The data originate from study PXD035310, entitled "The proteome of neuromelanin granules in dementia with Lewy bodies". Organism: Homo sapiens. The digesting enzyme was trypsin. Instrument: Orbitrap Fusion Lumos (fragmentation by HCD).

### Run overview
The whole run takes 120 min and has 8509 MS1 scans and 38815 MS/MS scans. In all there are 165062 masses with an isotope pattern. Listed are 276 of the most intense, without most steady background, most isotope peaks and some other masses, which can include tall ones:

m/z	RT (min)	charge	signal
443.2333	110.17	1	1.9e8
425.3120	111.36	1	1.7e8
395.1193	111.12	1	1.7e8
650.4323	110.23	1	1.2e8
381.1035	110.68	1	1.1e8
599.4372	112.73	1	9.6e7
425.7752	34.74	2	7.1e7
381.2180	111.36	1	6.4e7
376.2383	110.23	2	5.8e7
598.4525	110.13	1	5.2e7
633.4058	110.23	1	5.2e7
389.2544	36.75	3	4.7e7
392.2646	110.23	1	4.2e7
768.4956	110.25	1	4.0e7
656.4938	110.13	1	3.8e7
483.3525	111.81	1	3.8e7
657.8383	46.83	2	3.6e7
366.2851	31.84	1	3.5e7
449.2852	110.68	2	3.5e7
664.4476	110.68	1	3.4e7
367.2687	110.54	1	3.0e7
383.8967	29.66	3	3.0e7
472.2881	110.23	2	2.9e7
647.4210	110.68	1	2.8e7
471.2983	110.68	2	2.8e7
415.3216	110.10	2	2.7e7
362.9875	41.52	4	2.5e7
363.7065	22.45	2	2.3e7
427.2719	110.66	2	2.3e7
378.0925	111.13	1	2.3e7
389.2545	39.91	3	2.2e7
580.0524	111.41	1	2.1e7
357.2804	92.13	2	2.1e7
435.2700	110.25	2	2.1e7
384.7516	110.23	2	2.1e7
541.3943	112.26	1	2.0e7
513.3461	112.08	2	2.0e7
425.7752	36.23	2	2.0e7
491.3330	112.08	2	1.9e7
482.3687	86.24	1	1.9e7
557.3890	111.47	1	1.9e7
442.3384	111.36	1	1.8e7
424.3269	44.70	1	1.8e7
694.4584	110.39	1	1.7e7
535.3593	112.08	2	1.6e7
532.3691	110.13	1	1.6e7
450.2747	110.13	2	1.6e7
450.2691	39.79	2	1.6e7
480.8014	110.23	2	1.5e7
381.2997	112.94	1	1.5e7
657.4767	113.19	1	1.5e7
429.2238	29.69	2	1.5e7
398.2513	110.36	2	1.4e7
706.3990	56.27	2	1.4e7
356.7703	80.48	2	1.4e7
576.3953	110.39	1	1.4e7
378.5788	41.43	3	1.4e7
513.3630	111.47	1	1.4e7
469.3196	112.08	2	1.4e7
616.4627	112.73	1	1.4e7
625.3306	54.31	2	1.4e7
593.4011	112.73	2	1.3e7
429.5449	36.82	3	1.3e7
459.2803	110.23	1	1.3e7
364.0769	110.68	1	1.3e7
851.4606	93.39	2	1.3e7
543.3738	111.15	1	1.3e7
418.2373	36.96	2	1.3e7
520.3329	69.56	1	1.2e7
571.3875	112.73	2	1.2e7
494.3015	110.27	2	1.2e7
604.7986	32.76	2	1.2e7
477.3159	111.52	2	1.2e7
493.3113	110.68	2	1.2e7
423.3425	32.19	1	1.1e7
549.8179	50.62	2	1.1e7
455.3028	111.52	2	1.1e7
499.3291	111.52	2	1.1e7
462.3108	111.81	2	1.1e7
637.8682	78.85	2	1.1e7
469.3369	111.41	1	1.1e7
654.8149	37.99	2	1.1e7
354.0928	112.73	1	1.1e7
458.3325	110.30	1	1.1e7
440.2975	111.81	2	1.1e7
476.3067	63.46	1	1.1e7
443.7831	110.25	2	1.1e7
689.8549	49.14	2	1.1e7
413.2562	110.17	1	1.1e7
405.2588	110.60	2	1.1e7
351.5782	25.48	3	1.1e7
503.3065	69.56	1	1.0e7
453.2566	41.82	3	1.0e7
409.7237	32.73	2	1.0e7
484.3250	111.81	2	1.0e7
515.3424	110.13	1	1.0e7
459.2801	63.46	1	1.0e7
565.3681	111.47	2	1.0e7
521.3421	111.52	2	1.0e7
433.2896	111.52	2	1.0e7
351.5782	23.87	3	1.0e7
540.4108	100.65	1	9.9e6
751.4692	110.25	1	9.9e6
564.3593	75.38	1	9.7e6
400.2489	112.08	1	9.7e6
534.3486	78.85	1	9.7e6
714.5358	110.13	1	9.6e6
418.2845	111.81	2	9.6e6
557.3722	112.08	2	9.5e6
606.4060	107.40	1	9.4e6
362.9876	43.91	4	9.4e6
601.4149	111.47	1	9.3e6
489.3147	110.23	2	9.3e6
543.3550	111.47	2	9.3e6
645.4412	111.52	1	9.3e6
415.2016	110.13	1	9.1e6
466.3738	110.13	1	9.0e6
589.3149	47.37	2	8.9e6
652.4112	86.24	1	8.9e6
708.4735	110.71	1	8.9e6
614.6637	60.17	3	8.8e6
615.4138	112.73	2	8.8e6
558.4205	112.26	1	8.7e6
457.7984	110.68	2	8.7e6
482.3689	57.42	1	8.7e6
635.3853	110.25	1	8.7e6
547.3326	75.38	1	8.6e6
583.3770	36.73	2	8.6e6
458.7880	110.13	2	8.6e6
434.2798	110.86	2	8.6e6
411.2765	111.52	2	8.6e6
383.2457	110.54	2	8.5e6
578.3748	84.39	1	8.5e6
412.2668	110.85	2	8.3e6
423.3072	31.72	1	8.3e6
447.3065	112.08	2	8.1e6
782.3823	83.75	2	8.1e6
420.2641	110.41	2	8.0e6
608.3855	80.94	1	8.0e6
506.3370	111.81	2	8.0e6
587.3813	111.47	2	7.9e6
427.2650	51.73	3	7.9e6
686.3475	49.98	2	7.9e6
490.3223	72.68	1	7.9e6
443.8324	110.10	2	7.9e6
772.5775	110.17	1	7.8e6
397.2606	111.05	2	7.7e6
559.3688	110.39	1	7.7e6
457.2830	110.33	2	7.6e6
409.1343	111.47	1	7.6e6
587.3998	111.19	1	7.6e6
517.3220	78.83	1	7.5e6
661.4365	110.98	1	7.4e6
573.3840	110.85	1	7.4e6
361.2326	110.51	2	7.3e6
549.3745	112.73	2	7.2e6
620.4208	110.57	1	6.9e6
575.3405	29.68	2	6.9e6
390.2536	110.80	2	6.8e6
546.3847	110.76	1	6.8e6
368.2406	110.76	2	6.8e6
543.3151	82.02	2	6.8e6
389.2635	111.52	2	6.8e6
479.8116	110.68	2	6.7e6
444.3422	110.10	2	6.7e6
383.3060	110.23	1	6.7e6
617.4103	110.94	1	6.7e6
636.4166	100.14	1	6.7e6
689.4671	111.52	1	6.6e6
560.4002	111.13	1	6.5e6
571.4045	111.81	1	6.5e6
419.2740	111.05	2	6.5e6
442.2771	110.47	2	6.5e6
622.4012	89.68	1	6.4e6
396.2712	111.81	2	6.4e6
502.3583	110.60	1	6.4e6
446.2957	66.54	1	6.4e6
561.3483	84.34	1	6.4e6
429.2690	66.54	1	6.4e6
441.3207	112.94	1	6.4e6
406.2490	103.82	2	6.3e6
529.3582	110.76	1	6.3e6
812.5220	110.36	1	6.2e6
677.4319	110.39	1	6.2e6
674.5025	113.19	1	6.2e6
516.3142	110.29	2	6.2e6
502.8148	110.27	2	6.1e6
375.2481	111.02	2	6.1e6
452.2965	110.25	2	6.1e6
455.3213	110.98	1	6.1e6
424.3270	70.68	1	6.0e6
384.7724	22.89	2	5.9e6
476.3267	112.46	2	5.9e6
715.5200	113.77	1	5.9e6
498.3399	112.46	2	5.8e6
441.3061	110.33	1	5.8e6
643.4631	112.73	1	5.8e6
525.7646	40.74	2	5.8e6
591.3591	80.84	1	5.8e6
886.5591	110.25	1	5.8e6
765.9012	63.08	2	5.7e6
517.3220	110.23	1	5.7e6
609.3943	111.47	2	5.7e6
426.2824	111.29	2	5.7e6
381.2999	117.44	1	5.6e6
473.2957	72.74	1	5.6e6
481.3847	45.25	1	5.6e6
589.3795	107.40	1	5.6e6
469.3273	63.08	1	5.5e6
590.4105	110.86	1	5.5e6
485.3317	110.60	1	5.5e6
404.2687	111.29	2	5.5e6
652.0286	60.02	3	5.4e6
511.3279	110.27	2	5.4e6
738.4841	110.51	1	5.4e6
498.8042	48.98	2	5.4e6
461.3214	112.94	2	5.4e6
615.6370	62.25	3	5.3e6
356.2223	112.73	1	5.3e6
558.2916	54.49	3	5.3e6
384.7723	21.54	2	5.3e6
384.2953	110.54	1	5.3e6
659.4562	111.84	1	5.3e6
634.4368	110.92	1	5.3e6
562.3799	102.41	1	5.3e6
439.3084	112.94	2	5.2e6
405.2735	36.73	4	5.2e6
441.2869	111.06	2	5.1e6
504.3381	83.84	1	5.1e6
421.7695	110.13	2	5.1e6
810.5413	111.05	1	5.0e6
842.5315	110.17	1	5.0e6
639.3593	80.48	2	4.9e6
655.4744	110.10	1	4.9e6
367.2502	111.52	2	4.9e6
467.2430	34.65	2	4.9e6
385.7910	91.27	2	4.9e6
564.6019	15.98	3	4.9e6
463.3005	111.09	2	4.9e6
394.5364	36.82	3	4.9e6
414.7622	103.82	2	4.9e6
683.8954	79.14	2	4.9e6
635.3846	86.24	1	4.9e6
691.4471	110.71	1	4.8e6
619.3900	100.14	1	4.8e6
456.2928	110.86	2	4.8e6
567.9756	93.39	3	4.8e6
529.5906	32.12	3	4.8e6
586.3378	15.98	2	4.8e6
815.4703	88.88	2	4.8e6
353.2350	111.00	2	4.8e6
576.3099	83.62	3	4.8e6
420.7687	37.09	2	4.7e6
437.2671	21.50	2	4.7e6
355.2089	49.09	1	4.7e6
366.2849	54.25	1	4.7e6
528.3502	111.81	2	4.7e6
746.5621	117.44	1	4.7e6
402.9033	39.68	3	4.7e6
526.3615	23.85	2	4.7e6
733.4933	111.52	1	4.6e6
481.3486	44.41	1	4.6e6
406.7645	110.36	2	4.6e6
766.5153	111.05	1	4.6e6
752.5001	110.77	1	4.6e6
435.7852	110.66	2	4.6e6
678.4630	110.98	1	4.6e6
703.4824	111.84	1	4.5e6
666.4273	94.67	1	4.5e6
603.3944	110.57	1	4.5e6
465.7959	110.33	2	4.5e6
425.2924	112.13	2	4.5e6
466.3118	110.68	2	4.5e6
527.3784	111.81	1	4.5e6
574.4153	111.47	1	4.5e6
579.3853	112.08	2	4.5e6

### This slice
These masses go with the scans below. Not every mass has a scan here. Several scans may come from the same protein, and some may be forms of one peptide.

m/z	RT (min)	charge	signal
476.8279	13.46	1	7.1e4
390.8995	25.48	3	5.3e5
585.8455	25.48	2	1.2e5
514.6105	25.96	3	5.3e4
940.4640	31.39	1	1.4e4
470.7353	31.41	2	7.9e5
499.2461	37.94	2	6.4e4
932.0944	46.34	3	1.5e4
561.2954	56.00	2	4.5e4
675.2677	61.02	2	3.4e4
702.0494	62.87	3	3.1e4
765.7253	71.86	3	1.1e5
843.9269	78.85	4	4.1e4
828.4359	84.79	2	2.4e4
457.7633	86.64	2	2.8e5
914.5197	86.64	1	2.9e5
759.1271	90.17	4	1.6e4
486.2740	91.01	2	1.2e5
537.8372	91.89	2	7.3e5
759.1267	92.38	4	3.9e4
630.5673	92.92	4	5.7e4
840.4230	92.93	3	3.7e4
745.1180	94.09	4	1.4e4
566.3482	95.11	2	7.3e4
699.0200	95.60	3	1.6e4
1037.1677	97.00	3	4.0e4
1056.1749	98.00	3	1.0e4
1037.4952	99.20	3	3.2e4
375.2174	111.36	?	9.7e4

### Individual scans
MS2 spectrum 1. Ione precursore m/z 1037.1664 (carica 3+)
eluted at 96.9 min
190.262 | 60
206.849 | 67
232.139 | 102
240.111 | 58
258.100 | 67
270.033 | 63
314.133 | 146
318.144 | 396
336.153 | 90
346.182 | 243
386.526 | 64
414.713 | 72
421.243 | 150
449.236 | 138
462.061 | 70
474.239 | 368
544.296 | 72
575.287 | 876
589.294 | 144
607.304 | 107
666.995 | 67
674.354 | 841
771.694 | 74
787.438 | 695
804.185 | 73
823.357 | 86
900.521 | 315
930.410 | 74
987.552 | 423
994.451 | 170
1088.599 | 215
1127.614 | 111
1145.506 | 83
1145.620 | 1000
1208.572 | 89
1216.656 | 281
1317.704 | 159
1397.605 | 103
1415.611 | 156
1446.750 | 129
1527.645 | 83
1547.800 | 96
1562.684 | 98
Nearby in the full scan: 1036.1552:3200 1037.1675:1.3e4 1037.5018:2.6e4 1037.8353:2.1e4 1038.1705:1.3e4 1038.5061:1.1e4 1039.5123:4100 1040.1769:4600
Peak assignments: y2 at 232.14, y3 at 346.18, y4 at 474.24, y5 at 575.29, y6 at 674.35, y7 at 787.44, y8 at 900.52, y9 at 987.55, y10 at 1088.60, y11 at 1145.62, y12 at 1216.66, y13 at 1317.70, y14 at 1446.75, y15 at 1547.80, y22++ at 1208.57, b3 at 336.15, b4 at 449.24, b6 at 607.30, b9 at 994.45, b13 at 1415.61, b14 at 1562.68, y11-H2O at 1127.61, b3-H2O at 318.14, b6-H2O at 589.29, b13-H2O at 1397.61, a4 at 421.24
Candidate sequences:
- ATYIGTSNWSGNYFTETAGTSLLVTQNGR (confidence 99%)

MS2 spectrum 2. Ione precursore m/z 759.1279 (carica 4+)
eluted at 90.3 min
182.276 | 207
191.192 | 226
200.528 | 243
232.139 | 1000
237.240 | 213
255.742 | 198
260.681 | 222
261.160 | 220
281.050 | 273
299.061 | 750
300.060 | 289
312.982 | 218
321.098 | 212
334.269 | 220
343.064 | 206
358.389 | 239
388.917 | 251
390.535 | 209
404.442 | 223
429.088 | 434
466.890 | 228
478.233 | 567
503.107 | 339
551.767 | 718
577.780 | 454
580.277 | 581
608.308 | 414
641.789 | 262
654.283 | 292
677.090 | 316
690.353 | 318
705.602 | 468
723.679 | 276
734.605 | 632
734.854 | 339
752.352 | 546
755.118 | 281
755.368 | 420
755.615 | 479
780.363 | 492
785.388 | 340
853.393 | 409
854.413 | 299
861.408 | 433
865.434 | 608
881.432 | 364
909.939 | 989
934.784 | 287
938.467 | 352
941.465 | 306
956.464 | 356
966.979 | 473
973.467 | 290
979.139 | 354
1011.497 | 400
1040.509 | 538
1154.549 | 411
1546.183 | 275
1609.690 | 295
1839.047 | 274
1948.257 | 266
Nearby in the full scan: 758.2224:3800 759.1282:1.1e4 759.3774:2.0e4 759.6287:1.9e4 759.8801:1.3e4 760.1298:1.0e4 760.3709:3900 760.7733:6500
Peak assignments: y2 at 232.14, y6 at 752.35, y7 at 865.43, y14++ at 853.39, y15++ at 909.94, y23++++ at 705.60, b8++ at 478.23, b9++ at 551.77, b10++ at 608.31, b18+++ at 723.68, b23+++ at 934.78
Candidate sequences:
- VDDKVNFHFILFNNVDGH[+57.0215]LYELDGR (confidence 30%)
- VDDKVNFHFILFNNVD[+57.0215]GHLYELDGR (confidence 10%)
- none of these (confidence 60%)

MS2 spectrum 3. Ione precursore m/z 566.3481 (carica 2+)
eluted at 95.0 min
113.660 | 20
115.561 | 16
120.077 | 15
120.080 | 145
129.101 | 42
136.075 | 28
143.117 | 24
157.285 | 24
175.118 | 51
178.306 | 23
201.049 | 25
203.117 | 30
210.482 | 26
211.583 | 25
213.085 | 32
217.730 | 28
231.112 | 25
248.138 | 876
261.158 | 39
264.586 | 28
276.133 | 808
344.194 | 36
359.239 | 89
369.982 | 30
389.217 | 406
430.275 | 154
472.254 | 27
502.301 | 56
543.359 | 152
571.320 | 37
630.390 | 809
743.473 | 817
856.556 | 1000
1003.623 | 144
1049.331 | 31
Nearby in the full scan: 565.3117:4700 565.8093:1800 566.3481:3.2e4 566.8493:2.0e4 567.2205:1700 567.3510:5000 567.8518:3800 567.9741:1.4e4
Peak assignments: y1 at 175.12, y3 at 359.24, y4 at 430.28, y5 at 543.36, y6 at 630.39, y7 at 743.47, y8 at 856.56, y9 at 1003.62, b2 at 276.13, b3 at 389.22, b4 at 502.30, b5-H2O at 571.32, a2 at 248.14, int(FL) at 261.16, imm F at 120.08
Candidate sequences:
- [+57.0215]-AFLLSLAALR (confidence 85%)
- none of these (confidence 15%)

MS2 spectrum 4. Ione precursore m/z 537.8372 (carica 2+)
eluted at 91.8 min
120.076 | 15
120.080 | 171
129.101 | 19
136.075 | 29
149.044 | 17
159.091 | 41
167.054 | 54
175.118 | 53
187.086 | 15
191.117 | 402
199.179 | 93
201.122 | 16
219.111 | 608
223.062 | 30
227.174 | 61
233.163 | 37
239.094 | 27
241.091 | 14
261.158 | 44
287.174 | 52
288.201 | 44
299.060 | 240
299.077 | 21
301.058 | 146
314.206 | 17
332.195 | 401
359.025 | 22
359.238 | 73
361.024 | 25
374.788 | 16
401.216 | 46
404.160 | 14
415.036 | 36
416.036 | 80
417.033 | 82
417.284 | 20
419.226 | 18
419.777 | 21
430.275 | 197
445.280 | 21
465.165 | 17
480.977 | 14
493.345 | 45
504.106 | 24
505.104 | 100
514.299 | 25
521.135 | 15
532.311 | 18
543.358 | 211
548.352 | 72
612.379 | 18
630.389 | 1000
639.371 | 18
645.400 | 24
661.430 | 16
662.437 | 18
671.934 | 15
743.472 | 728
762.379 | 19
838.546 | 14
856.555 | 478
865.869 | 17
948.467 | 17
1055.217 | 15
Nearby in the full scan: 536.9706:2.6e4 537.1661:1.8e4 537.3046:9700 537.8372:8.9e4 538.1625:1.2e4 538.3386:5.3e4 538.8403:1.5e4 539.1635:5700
Compared with scan 3, the neutral mass is about 57.02 Da lighter. Recurring here: that scan's y1, y3, y4, y5, y6, y7 and y8. Moved by the same mass: that scan's b2 to 219.11, b3 to 332.20, b4 to 445.28.
Peak assignments: y1 at 175.12, y2 at 288.20, y3 at 359.24, y4 at 430.28, y5 at 543.36, y6 at 630.39, y7 at 743.47, y8 at 856.56, b2 at 219.11, b3 at 332.20, b4 at 445.28, b5 at 532.31, b6 at 645.40, y6-H2O at 612.38, y8-H2O at 838.55, y8-H2O++ at 419.78, b5-H2O at 514.30, a2 at 191.12, a4 at 417.28, int(LL-CO) at 199.18, int(LS) at 201.12, int(LL) at 227.17, int(FL-CO) at 233.16, int(FL) at 261.16, int(LLS) at 314.21, imm F at 120.08
Candidate sequences:
- AFLLSLAALR (confidence 99%)

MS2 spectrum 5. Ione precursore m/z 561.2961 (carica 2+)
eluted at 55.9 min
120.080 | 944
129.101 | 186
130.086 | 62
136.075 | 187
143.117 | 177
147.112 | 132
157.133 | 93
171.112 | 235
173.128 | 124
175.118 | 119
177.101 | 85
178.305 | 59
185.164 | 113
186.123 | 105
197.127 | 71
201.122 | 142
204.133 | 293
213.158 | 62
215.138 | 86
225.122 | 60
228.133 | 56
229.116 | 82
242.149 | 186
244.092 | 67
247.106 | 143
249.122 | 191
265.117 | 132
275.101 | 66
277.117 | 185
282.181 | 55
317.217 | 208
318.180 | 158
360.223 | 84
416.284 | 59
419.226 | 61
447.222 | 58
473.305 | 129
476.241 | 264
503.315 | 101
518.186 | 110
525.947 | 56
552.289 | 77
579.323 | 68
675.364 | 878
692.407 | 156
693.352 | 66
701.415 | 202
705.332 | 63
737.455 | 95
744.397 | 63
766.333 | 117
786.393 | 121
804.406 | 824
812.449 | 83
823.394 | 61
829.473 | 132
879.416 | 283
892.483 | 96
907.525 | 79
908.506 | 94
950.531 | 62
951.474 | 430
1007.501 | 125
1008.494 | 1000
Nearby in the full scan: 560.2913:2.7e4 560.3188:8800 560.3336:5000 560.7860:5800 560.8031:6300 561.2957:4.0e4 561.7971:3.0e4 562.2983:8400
Peak assignments: none
Candidate sequences: unidentified

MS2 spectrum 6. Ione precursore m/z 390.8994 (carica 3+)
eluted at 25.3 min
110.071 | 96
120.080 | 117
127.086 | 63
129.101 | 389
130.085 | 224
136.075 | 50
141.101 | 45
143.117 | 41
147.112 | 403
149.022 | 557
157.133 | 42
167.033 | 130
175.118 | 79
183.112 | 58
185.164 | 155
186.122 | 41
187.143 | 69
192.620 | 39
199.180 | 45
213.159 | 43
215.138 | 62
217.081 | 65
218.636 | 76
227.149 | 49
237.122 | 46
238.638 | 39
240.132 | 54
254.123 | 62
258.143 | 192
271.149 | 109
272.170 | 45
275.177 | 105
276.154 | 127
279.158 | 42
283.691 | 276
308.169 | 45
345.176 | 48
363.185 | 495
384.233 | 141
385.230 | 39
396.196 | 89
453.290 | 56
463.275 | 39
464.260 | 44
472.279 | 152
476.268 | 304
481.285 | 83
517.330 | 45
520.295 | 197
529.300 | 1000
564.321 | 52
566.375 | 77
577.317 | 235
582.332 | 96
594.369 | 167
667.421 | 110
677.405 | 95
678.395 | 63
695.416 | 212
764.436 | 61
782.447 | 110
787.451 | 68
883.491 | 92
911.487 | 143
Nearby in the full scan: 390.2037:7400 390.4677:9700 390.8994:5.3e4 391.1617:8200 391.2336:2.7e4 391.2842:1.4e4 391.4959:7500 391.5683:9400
Peak assignments: y1 at 147.11, y2 at 276.15, y3 at 363.19, y4 at 476.27, y4++ at 238.64, y5 at 577.32, y7 at 787.45, y8++ at 472.28, y9++ at 529.30, b3 at 384.23, b3++ at 192.62, b4 at 481.29, b5 at 594.37, b6 at 695.42, y1-H2O at 129.10, y1-NH3 at 130.09, y2-H2O at 258.14, y3-H2O at 345.18, y9-H2O++ at 520.30, b4-H2O at 463.28, b4-NH3 at 464.26, b6-H2O at 677.41, b6-NH3 at 678.40, a4 at 453.29, a5 at 566.38, a6 at 667.42, int(LT-CO) at 187.14, int(LT) at 215.14, int(SE) at 217.08, int(NR) at 271.15
Candidate sequences:
- LNRPLTLSEK (confidence 99%)

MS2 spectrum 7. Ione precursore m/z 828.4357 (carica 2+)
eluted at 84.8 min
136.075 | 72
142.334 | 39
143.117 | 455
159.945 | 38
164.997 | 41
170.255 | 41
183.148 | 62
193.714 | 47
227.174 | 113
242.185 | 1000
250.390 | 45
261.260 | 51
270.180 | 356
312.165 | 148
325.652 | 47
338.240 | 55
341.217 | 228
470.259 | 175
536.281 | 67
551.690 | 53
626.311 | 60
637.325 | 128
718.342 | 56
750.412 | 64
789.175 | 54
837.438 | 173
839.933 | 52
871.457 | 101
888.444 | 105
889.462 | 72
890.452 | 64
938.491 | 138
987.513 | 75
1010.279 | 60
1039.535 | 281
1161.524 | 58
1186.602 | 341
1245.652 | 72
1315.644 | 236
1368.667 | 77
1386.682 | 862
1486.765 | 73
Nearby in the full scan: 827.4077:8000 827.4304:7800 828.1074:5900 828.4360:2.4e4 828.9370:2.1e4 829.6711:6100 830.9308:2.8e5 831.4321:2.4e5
Peak assignments: y4 at 536.28, y5 at 637.33, y6 at 750.41, y7 at 837.44, y8 at 938.49, y9 at 1039.54, y10 at 1186.60, y11 at 1315.64, y12 at 1386.68, b2 at 270.18, b3 at 341.22, b4 at 470.26, y12-H2O at 1368.67, b8-H2O at 888.44, a1 at 143.12, a2 at 242.19
Candidate sequences:
- [+57.0215]-LVAEFTTSLTNFQK (confidence 55%)
- none of these (confidence 45%)

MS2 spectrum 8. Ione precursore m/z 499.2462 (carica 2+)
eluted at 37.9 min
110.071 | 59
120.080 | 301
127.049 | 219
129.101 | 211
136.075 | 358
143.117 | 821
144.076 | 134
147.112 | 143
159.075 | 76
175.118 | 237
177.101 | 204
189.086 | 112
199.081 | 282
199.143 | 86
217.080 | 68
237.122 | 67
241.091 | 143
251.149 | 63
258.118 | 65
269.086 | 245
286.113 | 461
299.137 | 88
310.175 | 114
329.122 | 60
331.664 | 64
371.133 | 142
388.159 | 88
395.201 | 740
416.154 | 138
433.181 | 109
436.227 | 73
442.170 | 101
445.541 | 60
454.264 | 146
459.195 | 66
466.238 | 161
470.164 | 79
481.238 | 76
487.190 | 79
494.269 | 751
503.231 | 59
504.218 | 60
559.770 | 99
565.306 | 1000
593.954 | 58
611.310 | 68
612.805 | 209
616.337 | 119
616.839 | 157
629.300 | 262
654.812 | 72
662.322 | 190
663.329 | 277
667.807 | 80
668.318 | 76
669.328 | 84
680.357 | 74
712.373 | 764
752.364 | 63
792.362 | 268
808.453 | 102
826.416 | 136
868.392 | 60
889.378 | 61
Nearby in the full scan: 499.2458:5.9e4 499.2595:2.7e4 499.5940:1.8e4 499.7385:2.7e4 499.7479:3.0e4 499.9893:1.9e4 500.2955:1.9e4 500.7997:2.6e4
Peak assignments: y1 at 175.12, y3 at 395.20, y4 at 494.27, y5 at 565.31, y6 at 712.37, y7 at 826.42, b2 at 286.11, b3 at 433.18, b4 at 504.22, b2-NH3 at 269.09, b3-NH3 at 416.15, b4-NH3 at 487.19, a1 at 144.08, a2 at 258.12, imm F at 120.08, imm Y at 136.08
Candidate sequences:
- [+57.0215]-NNFAVGYR (confidence 70%)
- none of these (confidence 30%)

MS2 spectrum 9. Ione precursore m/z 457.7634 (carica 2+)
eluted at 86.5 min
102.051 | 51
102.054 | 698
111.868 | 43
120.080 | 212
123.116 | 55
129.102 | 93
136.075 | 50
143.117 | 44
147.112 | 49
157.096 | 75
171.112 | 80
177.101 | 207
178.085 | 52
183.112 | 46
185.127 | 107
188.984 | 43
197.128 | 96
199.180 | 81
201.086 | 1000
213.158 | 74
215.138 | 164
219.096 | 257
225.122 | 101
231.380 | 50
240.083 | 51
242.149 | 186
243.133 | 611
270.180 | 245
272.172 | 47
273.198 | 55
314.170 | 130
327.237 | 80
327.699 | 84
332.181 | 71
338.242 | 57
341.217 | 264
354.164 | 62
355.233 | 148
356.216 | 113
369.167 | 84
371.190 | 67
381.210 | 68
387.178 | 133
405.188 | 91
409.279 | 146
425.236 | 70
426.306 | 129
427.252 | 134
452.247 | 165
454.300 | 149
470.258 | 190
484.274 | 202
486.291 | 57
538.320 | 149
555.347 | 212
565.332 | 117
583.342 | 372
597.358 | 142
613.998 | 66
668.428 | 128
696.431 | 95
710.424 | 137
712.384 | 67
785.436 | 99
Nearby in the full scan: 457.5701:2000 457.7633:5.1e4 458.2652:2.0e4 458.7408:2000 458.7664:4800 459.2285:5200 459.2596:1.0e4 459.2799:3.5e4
Peak assignments: y2 at 219.10, y3 at 332.18, b2 at 157.10, b3 at 270.18, b4 at 341.22, b5 at 454.30, b6 at 583.34, b7 at 696.43, y2-H2O at 201.09, y3-H2O at 314.17, b6-H2O at 565.33, a2 at 129.10, a5 at 426.31, a6 at 555.35, a7 at 668.43, int(GLA) at 242.15, int(GLAL) at 355.23, int(LEL) at 356.22, int(LALE) at 427.25, imm E at 102.05
Candidate sequences:
- VGLALELEA (confidence 99%)

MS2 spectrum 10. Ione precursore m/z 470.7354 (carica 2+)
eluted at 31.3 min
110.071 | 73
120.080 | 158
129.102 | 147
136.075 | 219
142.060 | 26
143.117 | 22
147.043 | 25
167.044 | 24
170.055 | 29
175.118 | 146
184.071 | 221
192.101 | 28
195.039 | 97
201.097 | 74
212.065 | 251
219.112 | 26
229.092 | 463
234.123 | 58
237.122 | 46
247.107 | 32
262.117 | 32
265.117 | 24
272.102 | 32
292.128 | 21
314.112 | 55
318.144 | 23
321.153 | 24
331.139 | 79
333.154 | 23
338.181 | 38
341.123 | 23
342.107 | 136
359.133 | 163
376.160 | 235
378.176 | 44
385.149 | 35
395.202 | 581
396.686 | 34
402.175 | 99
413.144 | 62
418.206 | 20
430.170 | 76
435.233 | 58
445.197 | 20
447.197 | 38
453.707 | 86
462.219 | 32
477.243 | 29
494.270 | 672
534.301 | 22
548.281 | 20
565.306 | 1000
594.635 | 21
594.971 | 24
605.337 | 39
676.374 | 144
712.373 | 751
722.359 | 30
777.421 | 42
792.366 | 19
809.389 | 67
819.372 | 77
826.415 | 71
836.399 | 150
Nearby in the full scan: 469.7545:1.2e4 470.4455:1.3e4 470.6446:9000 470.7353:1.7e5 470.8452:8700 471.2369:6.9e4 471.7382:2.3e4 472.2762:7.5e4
Peak assignments: y1 at 175.12, y2 at 338.18, y3 at 395.20, y4 at 494.27, y5 at 565.31, y6 at 712.37, y7 at 826.42, b2 at 229.09, b3 at 376.16, b4 at 447.20, y2-NH3 at 321.15, y3-NH3 at 378.18, y4-NH3 at 477.24, y5-NH3 at 548.28, y7-NH3 at 809.39, b2-NH3 at 212.07, b3-NH3 at 359.13, b4-NH3 at 430.17, a2 at 201.10, precursor-NH3++ at 462.22, int(FA) at 219.11, int(NF-CO) at 234.12, int(NF) at 262.12, int(NFA) at 333.15, imm F at 120.08, imm Y at 136.08
Candidate sequences:
- NNFAVGYR (confidence 99%)

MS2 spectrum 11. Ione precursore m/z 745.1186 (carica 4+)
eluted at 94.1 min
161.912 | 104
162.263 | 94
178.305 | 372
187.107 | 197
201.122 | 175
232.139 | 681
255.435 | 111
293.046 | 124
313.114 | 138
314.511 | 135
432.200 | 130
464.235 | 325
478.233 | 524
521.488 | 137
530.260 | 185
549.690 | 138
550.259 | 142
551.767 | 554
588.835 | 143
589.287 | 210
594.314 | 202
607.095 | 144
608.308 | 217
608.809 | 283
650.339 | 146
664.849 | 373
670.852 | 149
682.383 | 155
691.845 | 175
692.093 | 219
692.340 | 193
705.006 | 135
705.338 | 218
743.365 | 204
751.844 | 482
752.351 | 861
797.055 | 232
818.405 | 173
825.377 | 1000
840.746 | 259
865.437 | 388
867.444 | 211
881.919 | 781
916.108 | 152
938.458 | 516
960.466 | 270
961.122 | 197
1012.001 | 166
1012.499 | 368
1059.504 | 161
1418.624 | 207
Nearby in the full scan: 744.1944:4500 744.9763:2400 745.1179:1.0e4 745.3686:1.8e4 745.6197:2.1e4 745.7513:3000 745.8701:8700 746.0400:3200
Peak assignments: y2 at 232.14, y5 at 589.29, y6 at 752.35, y7 at 865.44, y9 at 1059.50, y9++ at 530.26, y13++ at 751.84, y14++ at 825.38, y15++ at 881.92, y16++ at 938.46, y17++ at 1012.00, y21+++ at 840.75, b7 at 818.41, b8++ at 478.23, b9++ at 551.77, b10++ at 608.31, b11++ at 664.85, b18+++ at 705.01, b20+++ at 797.06, b23+++ at 916.11, a2 at 187.11, int(FHF) at 432.20, b10++ iso1 at 608.81, b18+++ iso1 at 705.34, y17++ iso1 at 1012.50
Candidate sequences:
- VDDKVNFHFILFNN[+0.9840]VDGHLYELDGR (confidence 55%)
- VDDKVNFHFILFN[+0.9840]NVDGHLYELDGR (confidence 40%)

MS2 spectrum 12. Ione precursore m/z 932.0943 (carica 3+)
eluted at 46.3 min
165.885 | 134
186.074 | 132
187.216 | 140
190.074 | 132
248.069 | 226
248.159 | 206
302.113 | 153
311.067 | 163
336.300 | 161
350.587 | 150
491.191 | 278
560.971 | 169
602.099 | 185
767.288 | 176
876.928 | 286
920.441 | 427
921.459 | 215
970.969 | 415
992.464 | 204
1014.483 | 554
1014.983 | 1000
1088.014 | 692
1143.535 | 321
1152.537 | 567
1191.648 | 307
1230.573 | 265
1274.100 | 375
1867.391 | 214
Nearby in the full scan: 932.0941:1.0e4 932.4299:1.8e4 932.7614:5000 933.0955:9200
Peak assignments: y2 at 248.16, y11 at 1191.65, y17++ at 876.93, y18++ at 920.44, y19++ at 970.97, y20++ at 1014.48, y21++ at 1088.01, y22++ at 1152.54, y24++ at 1230.57, y25++ at 1274.10, b2 at 248.07, b5 at 491.19, b7 at 767.29, y22-H2O++ at 1143.54, y20++ iso1 at 1014.98
Candidate sequences:
- SC[+57.0215]SGVEFSTSGSSNTDTGK[+57.0215]VTGTLETK (confidence 20%)
- SC[+57.0215]SGVEFSTSGSSNTDTGKVTGTLE[+57.0215]TK (confidence 15%)
- none of these (confidence 65%)

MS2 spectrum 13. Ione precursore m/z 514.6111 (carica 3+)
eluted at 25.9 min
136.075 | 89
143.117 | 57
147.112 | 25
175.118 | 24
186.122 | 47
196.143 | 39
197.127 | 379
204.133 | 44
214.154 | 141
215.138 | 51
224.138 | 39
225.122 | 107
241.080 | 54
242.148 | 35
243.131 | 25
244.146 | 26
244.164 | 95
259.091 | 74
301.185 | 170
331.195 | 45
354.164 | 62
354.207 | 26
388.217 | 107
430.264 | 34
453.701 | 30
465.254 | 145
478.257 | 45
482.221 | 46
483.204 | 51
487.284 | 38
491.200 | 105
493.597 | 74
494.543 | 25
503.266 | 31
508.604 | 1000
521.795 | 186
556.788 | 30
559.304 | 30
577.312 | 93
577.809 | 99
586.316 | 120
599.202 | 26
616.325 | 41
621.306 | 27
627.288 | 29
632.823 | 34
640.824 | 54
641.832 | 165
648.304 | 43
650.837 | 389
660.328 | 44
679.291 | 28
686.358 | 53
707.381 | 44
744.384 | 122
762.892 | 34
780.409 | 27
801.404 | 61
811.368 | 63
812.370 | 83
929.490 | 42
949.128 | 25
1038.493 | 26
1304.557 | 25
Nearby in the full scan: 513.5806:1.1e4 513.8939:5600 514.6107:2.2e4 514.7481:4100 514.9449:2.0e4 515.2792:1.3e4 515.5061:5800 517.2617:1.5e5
Peak assignments: none
Candidate sequences: unidentified

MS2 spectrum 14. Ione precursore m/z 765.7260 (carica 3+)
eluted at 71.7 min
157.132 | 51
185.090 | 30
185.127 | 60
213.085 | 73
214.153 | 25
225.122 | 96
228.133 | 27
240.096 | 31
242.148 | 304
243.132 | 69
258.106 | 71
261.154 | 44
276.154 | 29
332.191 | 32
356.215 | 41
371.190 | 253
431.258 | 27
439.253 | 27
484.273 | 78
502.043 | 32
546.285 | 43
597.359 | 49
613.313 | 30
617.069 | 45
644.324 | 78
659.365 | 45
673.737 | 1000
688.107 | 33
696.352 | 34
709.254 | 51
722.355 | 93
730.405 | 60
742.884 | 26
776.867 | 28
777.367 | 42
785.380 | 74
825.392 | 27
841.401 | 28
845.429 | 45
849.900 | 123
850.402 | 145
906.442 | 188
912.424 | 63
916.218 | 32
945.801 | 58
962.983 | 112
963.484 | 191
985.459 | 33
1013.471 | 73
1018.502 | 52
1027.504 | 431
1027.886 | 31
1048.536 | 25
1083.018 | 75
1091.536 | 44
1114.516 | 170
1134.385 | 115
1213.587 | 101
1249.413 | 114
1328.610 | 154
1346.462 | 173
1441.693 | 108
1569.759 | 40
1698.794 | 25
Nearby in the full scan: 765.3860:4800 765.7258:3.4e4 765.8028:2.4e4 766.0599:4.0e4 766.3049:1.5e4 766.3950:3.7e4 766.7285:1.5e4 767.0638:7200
Peak assignments: y2 at 276.15, y5 at 696.35, y6 at 825.39, y7 at 912.42, y8 at 1013.47, y9 at 1114.52, y10 at 1213.59, y11 at 1328.61, y12 at 1441.69, y13 at 1569.76, y13++ at 785.38, y14 at 1698.79, y14++ at 849.90, y15++ at 906.44, y16++ at 962.98, y17++ at 1027.50, y18++ at 1091.54, b2 at 242.15, b3 at 371.19, b4 at 484.27, b5 at 597.36, y13-NH3++ at 776.87, y17-H2O++ at 1018.50, y18-NH3++ at 1083.02, b2-NH3 at 225.12, a2 at 214.15, int(QE-H2O) at 240.10, int(EI) at 243.13, int(QE) at 258.11, int(EII) at 356.22, y13-NH3++ iso1 at 777.37, y14++ iso1 at 850.40, y16++ iso1 at 963.48
Candidate sequences:
- IQEIIEQLDVTTSEYEKEK (confidence 99%)

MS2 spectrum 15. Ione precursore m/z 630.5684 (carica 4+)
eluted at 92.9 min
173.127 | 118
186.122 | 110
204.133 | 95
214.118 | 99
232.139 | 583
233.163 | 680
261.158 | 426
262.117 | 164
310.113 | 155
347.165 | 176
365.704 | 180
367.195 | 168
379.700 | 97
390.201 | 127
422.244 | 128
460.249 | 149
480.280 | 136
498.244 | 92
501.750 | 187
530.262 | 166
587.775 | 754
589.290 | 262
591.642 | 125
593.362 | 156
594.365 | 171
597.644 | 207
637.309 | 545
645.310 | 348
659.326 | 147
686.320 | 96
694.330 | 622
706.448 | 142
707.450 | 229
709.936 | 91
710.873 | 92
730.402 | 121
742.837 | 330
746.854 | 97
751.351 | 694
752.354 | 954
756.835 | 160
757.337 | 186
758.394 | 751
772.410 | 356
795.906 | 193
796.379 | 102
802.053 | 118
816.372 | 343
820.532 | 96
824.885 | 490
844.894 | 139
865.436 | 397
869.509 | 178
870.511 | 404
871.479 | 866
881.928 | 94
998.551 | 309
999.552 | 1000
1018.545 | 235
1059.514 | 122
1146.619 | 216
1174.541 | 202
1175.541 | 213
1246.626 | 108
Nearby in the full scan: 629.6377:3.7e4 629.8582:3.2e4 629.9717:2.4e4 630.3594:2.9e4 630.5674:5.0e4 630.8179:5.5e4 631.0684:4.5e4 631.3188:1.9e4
Peak assignments: y2 at 232.14, y3 at 347.17, y4 at 460.25, y5 at 589.29, y6 at 752.35, y7 at 865.44, y8++ at 501.75, y9 at 1059.51, y9++ at 530.26, y10 at 1174.54, y10++ at 587.78, y11++ at 637.31, y12++ at 694.33, y13++ at 751.35, y14++ at 824.89, b2 at 214.12, b4 at 498.24, b5 at 645.31, b6 at 758.39, b6++ at 379.70, b7 at 871.48, b8 at 1018.55, b10 at 1246.63, y13-NH3++ at 742.84, y14-NH3++ at 816.37, a2 at 186.12, a6 at 730.40, int(FI-CO) at 233.16, int(FI) at 261.16, int(NF) at 262.12, int(DGH) at 310.11, y10 iso1 at 1175.54
Candidate sequences:
- VNFHFILFNNVDGHLYELDGR (confidence 99%)

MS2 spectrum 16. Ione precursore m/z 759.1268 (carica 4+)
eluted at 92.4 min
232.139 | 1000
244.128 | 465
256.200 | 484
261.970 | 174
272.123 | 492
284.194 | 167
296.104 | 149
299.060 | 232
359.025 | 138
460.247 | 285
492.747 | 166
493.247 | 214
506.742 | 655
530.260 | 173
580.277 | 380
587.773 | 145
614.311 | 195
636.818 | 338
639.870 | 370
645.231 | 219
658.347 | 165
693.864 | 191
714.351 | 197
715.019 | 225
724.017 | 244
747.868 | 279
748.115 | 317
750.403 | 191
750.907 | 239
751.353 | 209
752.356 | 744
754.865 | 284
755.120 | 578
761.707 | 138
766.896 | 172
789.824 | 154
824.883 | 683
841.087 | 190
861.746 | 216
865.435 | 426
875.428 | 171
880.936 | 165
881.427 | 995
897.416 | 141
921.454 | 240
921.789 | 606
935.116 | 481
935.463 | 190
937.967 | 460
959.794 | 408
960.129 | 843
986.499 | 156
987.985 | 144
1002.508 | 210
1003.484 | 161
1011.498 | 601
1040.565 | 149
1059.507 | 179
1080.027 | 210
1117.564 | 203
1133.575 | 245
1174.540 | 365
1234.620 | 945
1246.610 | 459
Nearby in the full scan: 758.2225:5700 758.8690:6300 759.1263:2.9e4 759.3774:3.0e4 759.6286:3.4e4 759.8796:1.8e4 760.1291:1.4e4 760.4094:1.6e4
Peak assignments: y2 at 232.14, y4 at 460.25, y6 at 752.36, y7 at 865.44, y9 at 1059.51, y9++ at 530.26, y10 at 1174.54, y10++ at 587.77, y13++ at 751.35, y14++ at 824.88, y15++ at 881.43, y16++ at 937.97, y17++ at 1011.50, y18++ at 1080.03, y23+++ at 921.45, b2 at 272.12, b5 at 614.31, b7 at 875.43, b8++ at 506.74, b9++ at 580.28, b10++ at 636.82, b12++ at 766.90, b14++ at 880.94, b16++ at 987.99, y8-H2O++ at 492.75, a2 at 244.13, precursor-NH3++++ at 754.87, precursor-NH3++++ iso1 at 755.12, y23+++ iso1 at 921.79
Candidate sequences:
- VD[+57.0215]DKVNFHFILFNNVDGHLYELDGR (confidence 40%)
- [+57.0215]-VDDKVNFHFILFNNVDGHLYELDGR (confidence 20%)
- VDDK[+57.0215]VNFHFILFNNVDGHLYELDGR (confidence 5%)
- VDD[+57.0215]KVNFHFILFNNVDGHLYELDGR (confidence 5%)
- none of these (confidence 30%)

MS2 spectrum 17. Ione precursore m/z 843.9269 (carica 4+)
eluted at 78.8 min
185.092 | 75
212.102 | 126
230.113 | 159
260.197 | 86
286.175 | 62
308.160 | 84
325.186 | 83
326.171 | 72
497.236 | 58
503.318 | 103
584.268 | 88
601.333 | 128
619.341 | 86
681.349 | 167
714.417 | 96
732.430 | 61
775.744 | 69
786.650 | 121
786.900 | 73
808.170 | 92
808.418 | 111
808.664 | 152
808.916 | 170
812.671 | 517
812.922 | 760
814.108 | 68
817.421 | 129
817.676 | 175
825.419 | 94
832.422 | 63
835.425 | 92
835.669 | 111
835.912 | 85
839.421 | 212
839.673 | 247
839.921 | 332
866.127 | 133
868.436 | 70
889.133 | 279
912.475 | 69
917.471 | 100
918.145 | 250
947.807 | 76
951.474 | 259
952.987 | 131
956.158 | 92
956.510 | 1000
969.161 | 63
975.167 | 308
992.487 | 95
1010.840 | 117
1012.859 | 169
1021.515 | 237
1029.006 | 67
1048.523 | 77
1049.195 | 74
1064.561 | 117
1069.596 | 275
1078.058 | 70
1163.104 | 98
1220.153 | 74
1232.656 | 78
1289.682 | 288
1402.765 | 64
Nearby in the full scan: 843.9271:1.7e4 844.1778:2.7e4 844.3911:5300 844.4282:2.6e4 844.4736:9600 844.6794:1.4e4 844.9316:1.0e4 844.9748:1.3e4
Peak assignments: none
Candidate sequences: unidentified

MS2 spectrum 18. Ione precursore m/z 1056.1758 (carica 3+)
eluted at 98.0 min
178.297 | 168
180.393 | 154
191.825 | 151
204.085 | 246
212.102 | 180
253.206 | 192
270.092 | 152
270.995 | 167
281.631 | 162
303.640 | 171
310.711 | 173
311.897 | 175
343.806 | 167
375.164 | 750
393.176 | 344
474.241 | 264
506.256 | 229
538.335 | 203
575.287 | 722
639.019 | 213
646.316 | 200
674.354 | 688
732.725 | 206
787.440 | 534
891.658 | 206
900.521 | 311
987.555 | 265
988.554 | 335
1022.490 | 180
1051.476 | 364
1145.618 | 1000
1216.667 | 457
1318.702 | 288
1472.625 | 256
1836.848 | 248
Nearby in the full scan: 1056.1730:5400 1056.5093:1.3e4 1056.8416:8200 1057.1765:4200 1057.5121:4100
Peak assignments: y4 at 474.24, y5 at 575.29, y6 at 674.35, y7 at 787.44, y8 at 900.52, y9 at 987.56, y11 at 1145.62, y12 at 1216.67, b3 at 393.18, b4 at 506.26, b9 at 1051.48, b13 at 1472.63, b2-H2O at 212.10, b3-H2O at 375.16, b6-H2O at 646.32
Candidate sequences:
- [+57.0215]-ATYIGTSNWSGNYFTETAGTSLLVTQNGR (confidence 40%)
- none of these (confidence 60%)

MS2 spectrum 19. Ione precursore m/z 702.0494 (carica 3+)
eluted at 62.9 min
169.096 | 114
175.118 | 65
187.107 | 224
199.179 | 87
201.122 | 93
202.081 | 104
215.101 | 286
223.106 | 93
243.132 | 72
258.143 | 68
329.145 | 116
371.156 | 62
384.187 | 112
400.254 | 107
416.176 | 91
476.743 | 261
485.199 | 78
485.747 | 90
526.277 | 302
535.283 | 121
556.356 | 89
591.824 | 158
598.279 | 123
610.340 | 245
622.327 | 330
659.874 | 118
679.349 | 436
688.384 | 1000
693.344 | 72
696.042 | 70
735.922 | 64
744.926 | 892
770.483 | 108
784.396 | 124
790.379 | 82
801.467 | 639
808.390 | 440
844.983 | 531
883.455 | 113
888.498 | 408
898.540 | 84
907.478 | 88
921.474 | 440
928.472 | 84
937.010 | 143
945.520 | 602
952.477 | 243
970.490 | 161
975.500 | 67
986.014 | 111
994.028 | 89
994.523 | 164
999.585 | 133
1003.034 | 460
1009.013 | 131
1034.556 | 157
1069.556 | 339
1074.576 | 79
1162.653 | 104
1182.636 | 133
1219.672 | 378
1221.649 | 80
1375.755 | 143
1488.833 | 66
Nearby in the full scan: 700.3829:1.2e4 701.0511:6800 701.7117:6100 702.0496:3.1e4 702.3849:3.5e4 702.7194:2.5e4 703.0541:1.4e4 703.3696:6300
Peak assignments: y4 at 400.25, y5 at 556.36, y7 at 770.48, y8 at 898.54, y9 at 999.59, y10 at 1162.65, y11 at 1219.67, y11++ at 610.34, y12++ at 659.87, y13 at 1375.76, y13++ at 688.38, y14 at 1488.83, y14++ at 744.93, y15++ at 801.47, y16++ at 844.98, y17++ at 888.50, y18++ at 945.52, y19++ at 1003.03, b2 at 215.10, b3 at 329.15, b4 at 416.18, y14-H2O++ at 735.92, y18-NH3++ at 937.01, y19-H2O++ at 994.03, y19-NH3++ at 994.52, b5-H2O at 485.20, b6-H2O at 598.28, b18-NH3++ at 921.47, a2 at 187.11, precursor-H2O+++ at 696.04, int(SL) at 201.12, int(NS) at 202.08
Candidate sequences:
- VN[+0.9840]NSSLIGVGYTQTLRPGVK (confidence 99%)

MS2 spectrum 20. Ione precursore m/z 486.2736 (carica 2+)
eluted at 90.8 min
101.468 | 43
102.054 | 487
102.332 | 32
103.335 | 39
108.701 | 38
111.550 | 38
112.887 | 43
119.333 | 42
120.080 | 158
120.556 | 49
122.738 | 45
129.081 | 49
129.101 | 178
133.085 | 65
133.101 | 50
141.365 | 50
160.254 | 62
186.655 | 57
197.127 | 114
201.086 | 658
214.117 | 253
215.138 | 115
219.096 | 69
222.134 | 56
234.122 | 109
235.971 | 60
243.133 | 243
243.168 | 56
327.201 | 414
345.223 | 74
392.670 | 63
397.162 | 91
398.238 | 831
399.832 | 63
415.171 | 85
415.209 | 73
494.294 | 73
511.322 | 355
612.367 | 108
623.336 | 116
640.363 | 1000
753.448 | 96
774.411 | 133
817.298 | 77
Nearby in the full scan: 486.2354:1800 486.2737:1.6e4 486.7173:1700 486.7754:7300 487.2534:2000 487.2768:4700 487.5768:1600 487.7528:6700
Relative to scan 9, the neutral mass is about 57.02 Da heavier. Recurring here: scan 9's y2. Moved by the same mass: scan 9's b2 to 214.12, b3 to 327.20, b4 to 398.24, b5 to 511.32, b6 to 640.36.
Peak assignments: y2 at 219.10, b2 at 214.12, b3 at 327.20, b4 at 398.24, b5 at 511.32, b6 at 640.36, b7 at 753.45, y2-H2O at 201.09, a1 at 129.10, a6 at 612.37, int(LE-CO) at 215.14, int(LE) at 243.13, imm E at 102.05
Candidate sequences:
- [+57.0215]-VGLALELEA (confidence 75%)
- none of these (confidence 25%)

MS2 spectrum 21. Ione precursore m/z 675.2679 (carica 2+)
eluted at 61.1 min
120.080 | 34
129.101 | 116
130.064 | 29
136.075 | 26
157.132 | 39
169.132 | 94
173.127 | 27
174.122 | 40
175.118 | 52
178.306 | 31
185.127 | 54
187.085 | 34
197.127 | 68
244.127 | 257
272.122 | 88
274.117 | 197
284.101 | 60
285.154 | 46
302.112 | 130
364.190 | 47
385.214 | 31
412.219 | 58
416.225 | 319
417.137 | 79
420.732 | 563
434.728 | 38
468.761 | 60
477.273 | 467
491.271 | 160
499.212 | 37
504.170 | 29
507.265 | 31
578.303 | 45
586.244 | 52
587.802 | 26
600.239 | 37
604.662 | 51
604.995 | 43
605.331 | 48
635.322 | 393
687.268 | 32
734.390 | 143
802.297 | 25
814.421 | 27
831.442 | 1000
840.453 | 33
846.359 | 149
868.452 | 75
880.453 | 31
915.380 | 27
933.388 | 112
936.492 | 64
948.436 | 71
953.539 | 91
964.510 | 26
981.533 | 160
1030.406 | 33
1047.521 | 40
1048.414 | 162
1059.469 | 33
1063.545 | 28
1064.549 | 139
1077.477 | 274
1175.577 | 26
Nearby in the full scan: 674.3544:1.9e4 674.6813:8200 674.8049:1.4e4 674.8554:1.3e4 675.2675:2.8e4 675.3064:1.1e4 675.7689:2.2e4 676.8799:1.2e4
Peak assignments: y4 at 499.21, y5 at 586.24, y7 at 846.36, y8 at 933.39, y9 at 1048.41, b2 at 302.11, b3 at 417.14, b4 at 504.17, y8-H2O at 915.38, y9-H2O at 1030.41, b2-H2O at 284.10, a2 at 274.12, imm Y at 136.08
Candidate sequences:
- DWDSPYSHDLD (confidence 99%)

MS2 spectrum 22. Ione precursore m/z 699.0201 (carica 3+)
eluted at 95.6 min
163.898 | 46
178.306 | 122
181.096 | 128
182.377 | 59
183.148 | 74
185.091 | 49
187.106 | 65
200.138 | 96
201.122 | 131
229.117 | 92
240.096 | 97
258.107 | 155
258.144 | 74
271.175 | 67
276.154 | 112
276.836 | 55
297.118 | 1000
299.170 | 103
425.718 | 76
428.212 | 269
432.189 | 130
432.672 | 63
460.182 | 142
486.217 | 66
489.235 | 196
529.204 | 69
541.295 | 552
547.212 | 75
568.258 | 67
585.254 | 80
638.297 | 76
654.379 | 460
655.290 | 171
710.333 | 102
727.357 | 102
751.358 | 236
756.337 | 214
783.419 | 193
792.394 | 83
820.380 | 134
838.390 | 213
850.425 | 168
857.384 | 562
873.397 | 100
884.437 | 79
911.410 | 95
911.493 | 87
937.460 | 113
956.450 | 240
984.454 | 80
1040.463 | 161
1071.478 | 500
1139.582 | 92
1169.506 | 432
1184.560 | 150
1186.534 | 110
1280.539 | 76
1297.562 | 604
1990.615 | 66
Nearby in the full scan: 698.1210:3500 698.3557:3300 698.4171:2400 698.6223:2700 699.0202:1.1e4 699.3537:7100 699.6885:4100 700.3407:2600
Peak assignments: y2 at 276.15, y4 at 568.26, y5 at 655.29, y6 at 756.34, y7 at 857.38, y8 at 956.45, y9 at 1071.48, y10 at 1184.56, b2 at 299.17, b3 at 428.21, b4 at 541.30, b5 at 654.38, b6 at 783.42, b9 at 1139.58, y2-H2O at 258.14, a2 at 271.18, int(EQLD) at 486.22
Candidate sequences:
- [+57.0215]-IQEIIEQLDVTTSEYEK (confidence 75%)
- none of these (confidence 25%)

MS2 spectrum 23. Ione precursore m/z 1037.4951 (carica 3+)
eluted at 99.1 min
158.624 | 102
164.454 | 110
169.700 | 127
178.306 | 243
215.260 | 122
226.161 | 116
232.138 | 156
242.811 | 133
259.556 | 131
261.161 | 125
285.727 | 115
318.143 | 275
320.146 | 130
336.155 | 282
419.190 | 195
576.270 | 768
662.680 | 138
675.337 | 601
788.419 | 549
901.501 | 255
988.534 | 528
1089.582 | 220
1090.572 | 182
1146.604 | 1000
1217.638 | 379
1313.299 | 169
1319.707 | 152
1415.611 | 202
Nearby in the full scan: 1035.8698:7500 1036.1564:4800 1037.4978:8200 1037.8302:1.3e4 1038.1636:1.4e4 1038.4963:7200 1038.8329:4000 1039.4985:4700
Relative to scan 1, the neutral mass is about 0.99 Da heavier. Shared peaks include scan 1's b3, b13 and y2. Moved by the same mass: that scan's y5 to 576.27, y6 to 675.34, y7 to 788.42, y8 to 901.50, y9 to 988.53.
Peak assignments: y2 at 232.14, y5 at 576.27, y6 at 675.34, y7 at 788.42, y8 at 901.50, y9 at 988.53, y10 at 1089.58, y11 at 1146.60, y12 at 1217.64, b3 at 336.16, b13 at 1415.61, b3-H2O at 318.14
Candidate sequences:
- ATYIGTSNWSGNYFTETAGTSLLVTQN[+0.9840]GR (confidence 90%)

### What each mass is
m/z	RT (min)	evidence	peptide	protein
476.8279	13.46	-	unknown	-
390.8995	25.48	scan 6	LNRPLTLSEK	ACO2
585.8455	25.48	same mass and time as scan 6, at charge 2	LNRPLTLSEK	ACO2
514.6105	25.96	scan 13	unknown	-
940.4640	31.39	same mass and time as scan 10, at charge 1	NNFAVGYR	VDAC2
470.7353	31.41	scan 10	NNFAVGYR	VDAC2
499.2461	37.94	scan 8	[+57.0215]-NNFAVGYR (uncertain)	VDAC2, if the peptide is right
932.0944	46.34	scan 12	SC[+57.0215]SGVEFSTSGSSNTDTGK[+57.0215]VTGTLETK (only a guess)	VDAC2, if the peptide is right
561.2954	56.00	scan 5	unknown	-
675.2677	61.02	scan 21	DWDSPYSHDLD	PLD3
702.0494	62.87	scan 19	VN[+0.9840]NSSLIGVGYTQTLRPGVK	VDAC2
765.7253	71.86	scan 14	IQEIIEQLDVTTSEYEKEK	HSPD1
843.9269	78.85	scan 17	unknown	-
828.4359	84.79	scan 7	[+57.0215]-LVAEFTTSLTNFQK (uncertain)	STX7, if the peptide is right
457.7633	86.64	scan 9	VGLALELEA	VDAC2
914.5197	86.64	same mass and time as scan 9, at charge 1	VGLALELEA	VDAC2
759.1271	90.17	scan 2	VDDKVNFHFILFNNVDGH[+57.0215]LYELDGR (only a guess)	UCHL1, if the peptide is right
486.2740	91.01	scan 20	[+57.0215]-VGLALELEA (uncertain)	VDAC2, if the peptide is right
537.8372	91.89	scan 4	AFLLSLAALR	PLD3
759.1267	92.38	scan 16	VD[+57.0215]DKVNFHFILFNNVDGHLYELDGR (only a guess)	UCHL1, if the peptide is right
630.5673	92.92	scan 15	VNFHFILFNNVDGHLYELDGR	UCHL1
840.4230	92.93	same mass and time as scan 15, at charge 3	VNFHFILFNNVDGHLYELDGR	UCHL1
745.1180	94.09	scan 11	VDDKVNFHFILFNN[+0.9840]VDGHLYELDGR (site uncertain)	UCHL1
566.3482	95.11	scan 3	[+57.0215]-AFLLSLAALR	PLD3
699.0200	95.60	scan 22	[+57.0215]-IQEIIEQLDVTTSEYEK (uncertain)	HSPD1, if the peptide is right
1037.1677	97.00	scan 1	ATYIGTSNWSGNYFTETAGTSLLVTQNGR	PLD3
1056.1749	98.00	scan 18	[+57.0215]-ATYIGTSNWSGNYFTETAGTSLLVTQNGR (only a guess)	PLD3, if the peptide is right
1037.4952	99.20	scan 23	ATYIGTSNWSGNYFTETAGTSLLVTQN[+0.9840]GR	PLD3
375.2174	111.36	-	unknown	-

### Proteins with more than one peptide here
- Scans 1, 3, 4, 21 and 23: 3 peptides of 5'-3' exonuclease PLD3 (PLD3, Q8IV08). These scans cover residues 376-385, 425-453 and 467-477 of its 490 residues. Scan 18 may belong here too.
- Scans 9, 10 and 19: 3 peptides of Non-selective voltage-gated ion channel VDAC2 (VDAC2, P45880). These scans cover residues 178-185, 248-267 and 286-294 of its 294 residues. Scans 8, 12 and 20 may belong here too.
- Scans 11 and 15: 2 peptides of Ubiquitin carboxyl-terminal hydrolase isozyme L1 (UCHL1, P09936). These scans cover residues 154-178 of its 223 residues. Scans 2 and 16 may belong here too.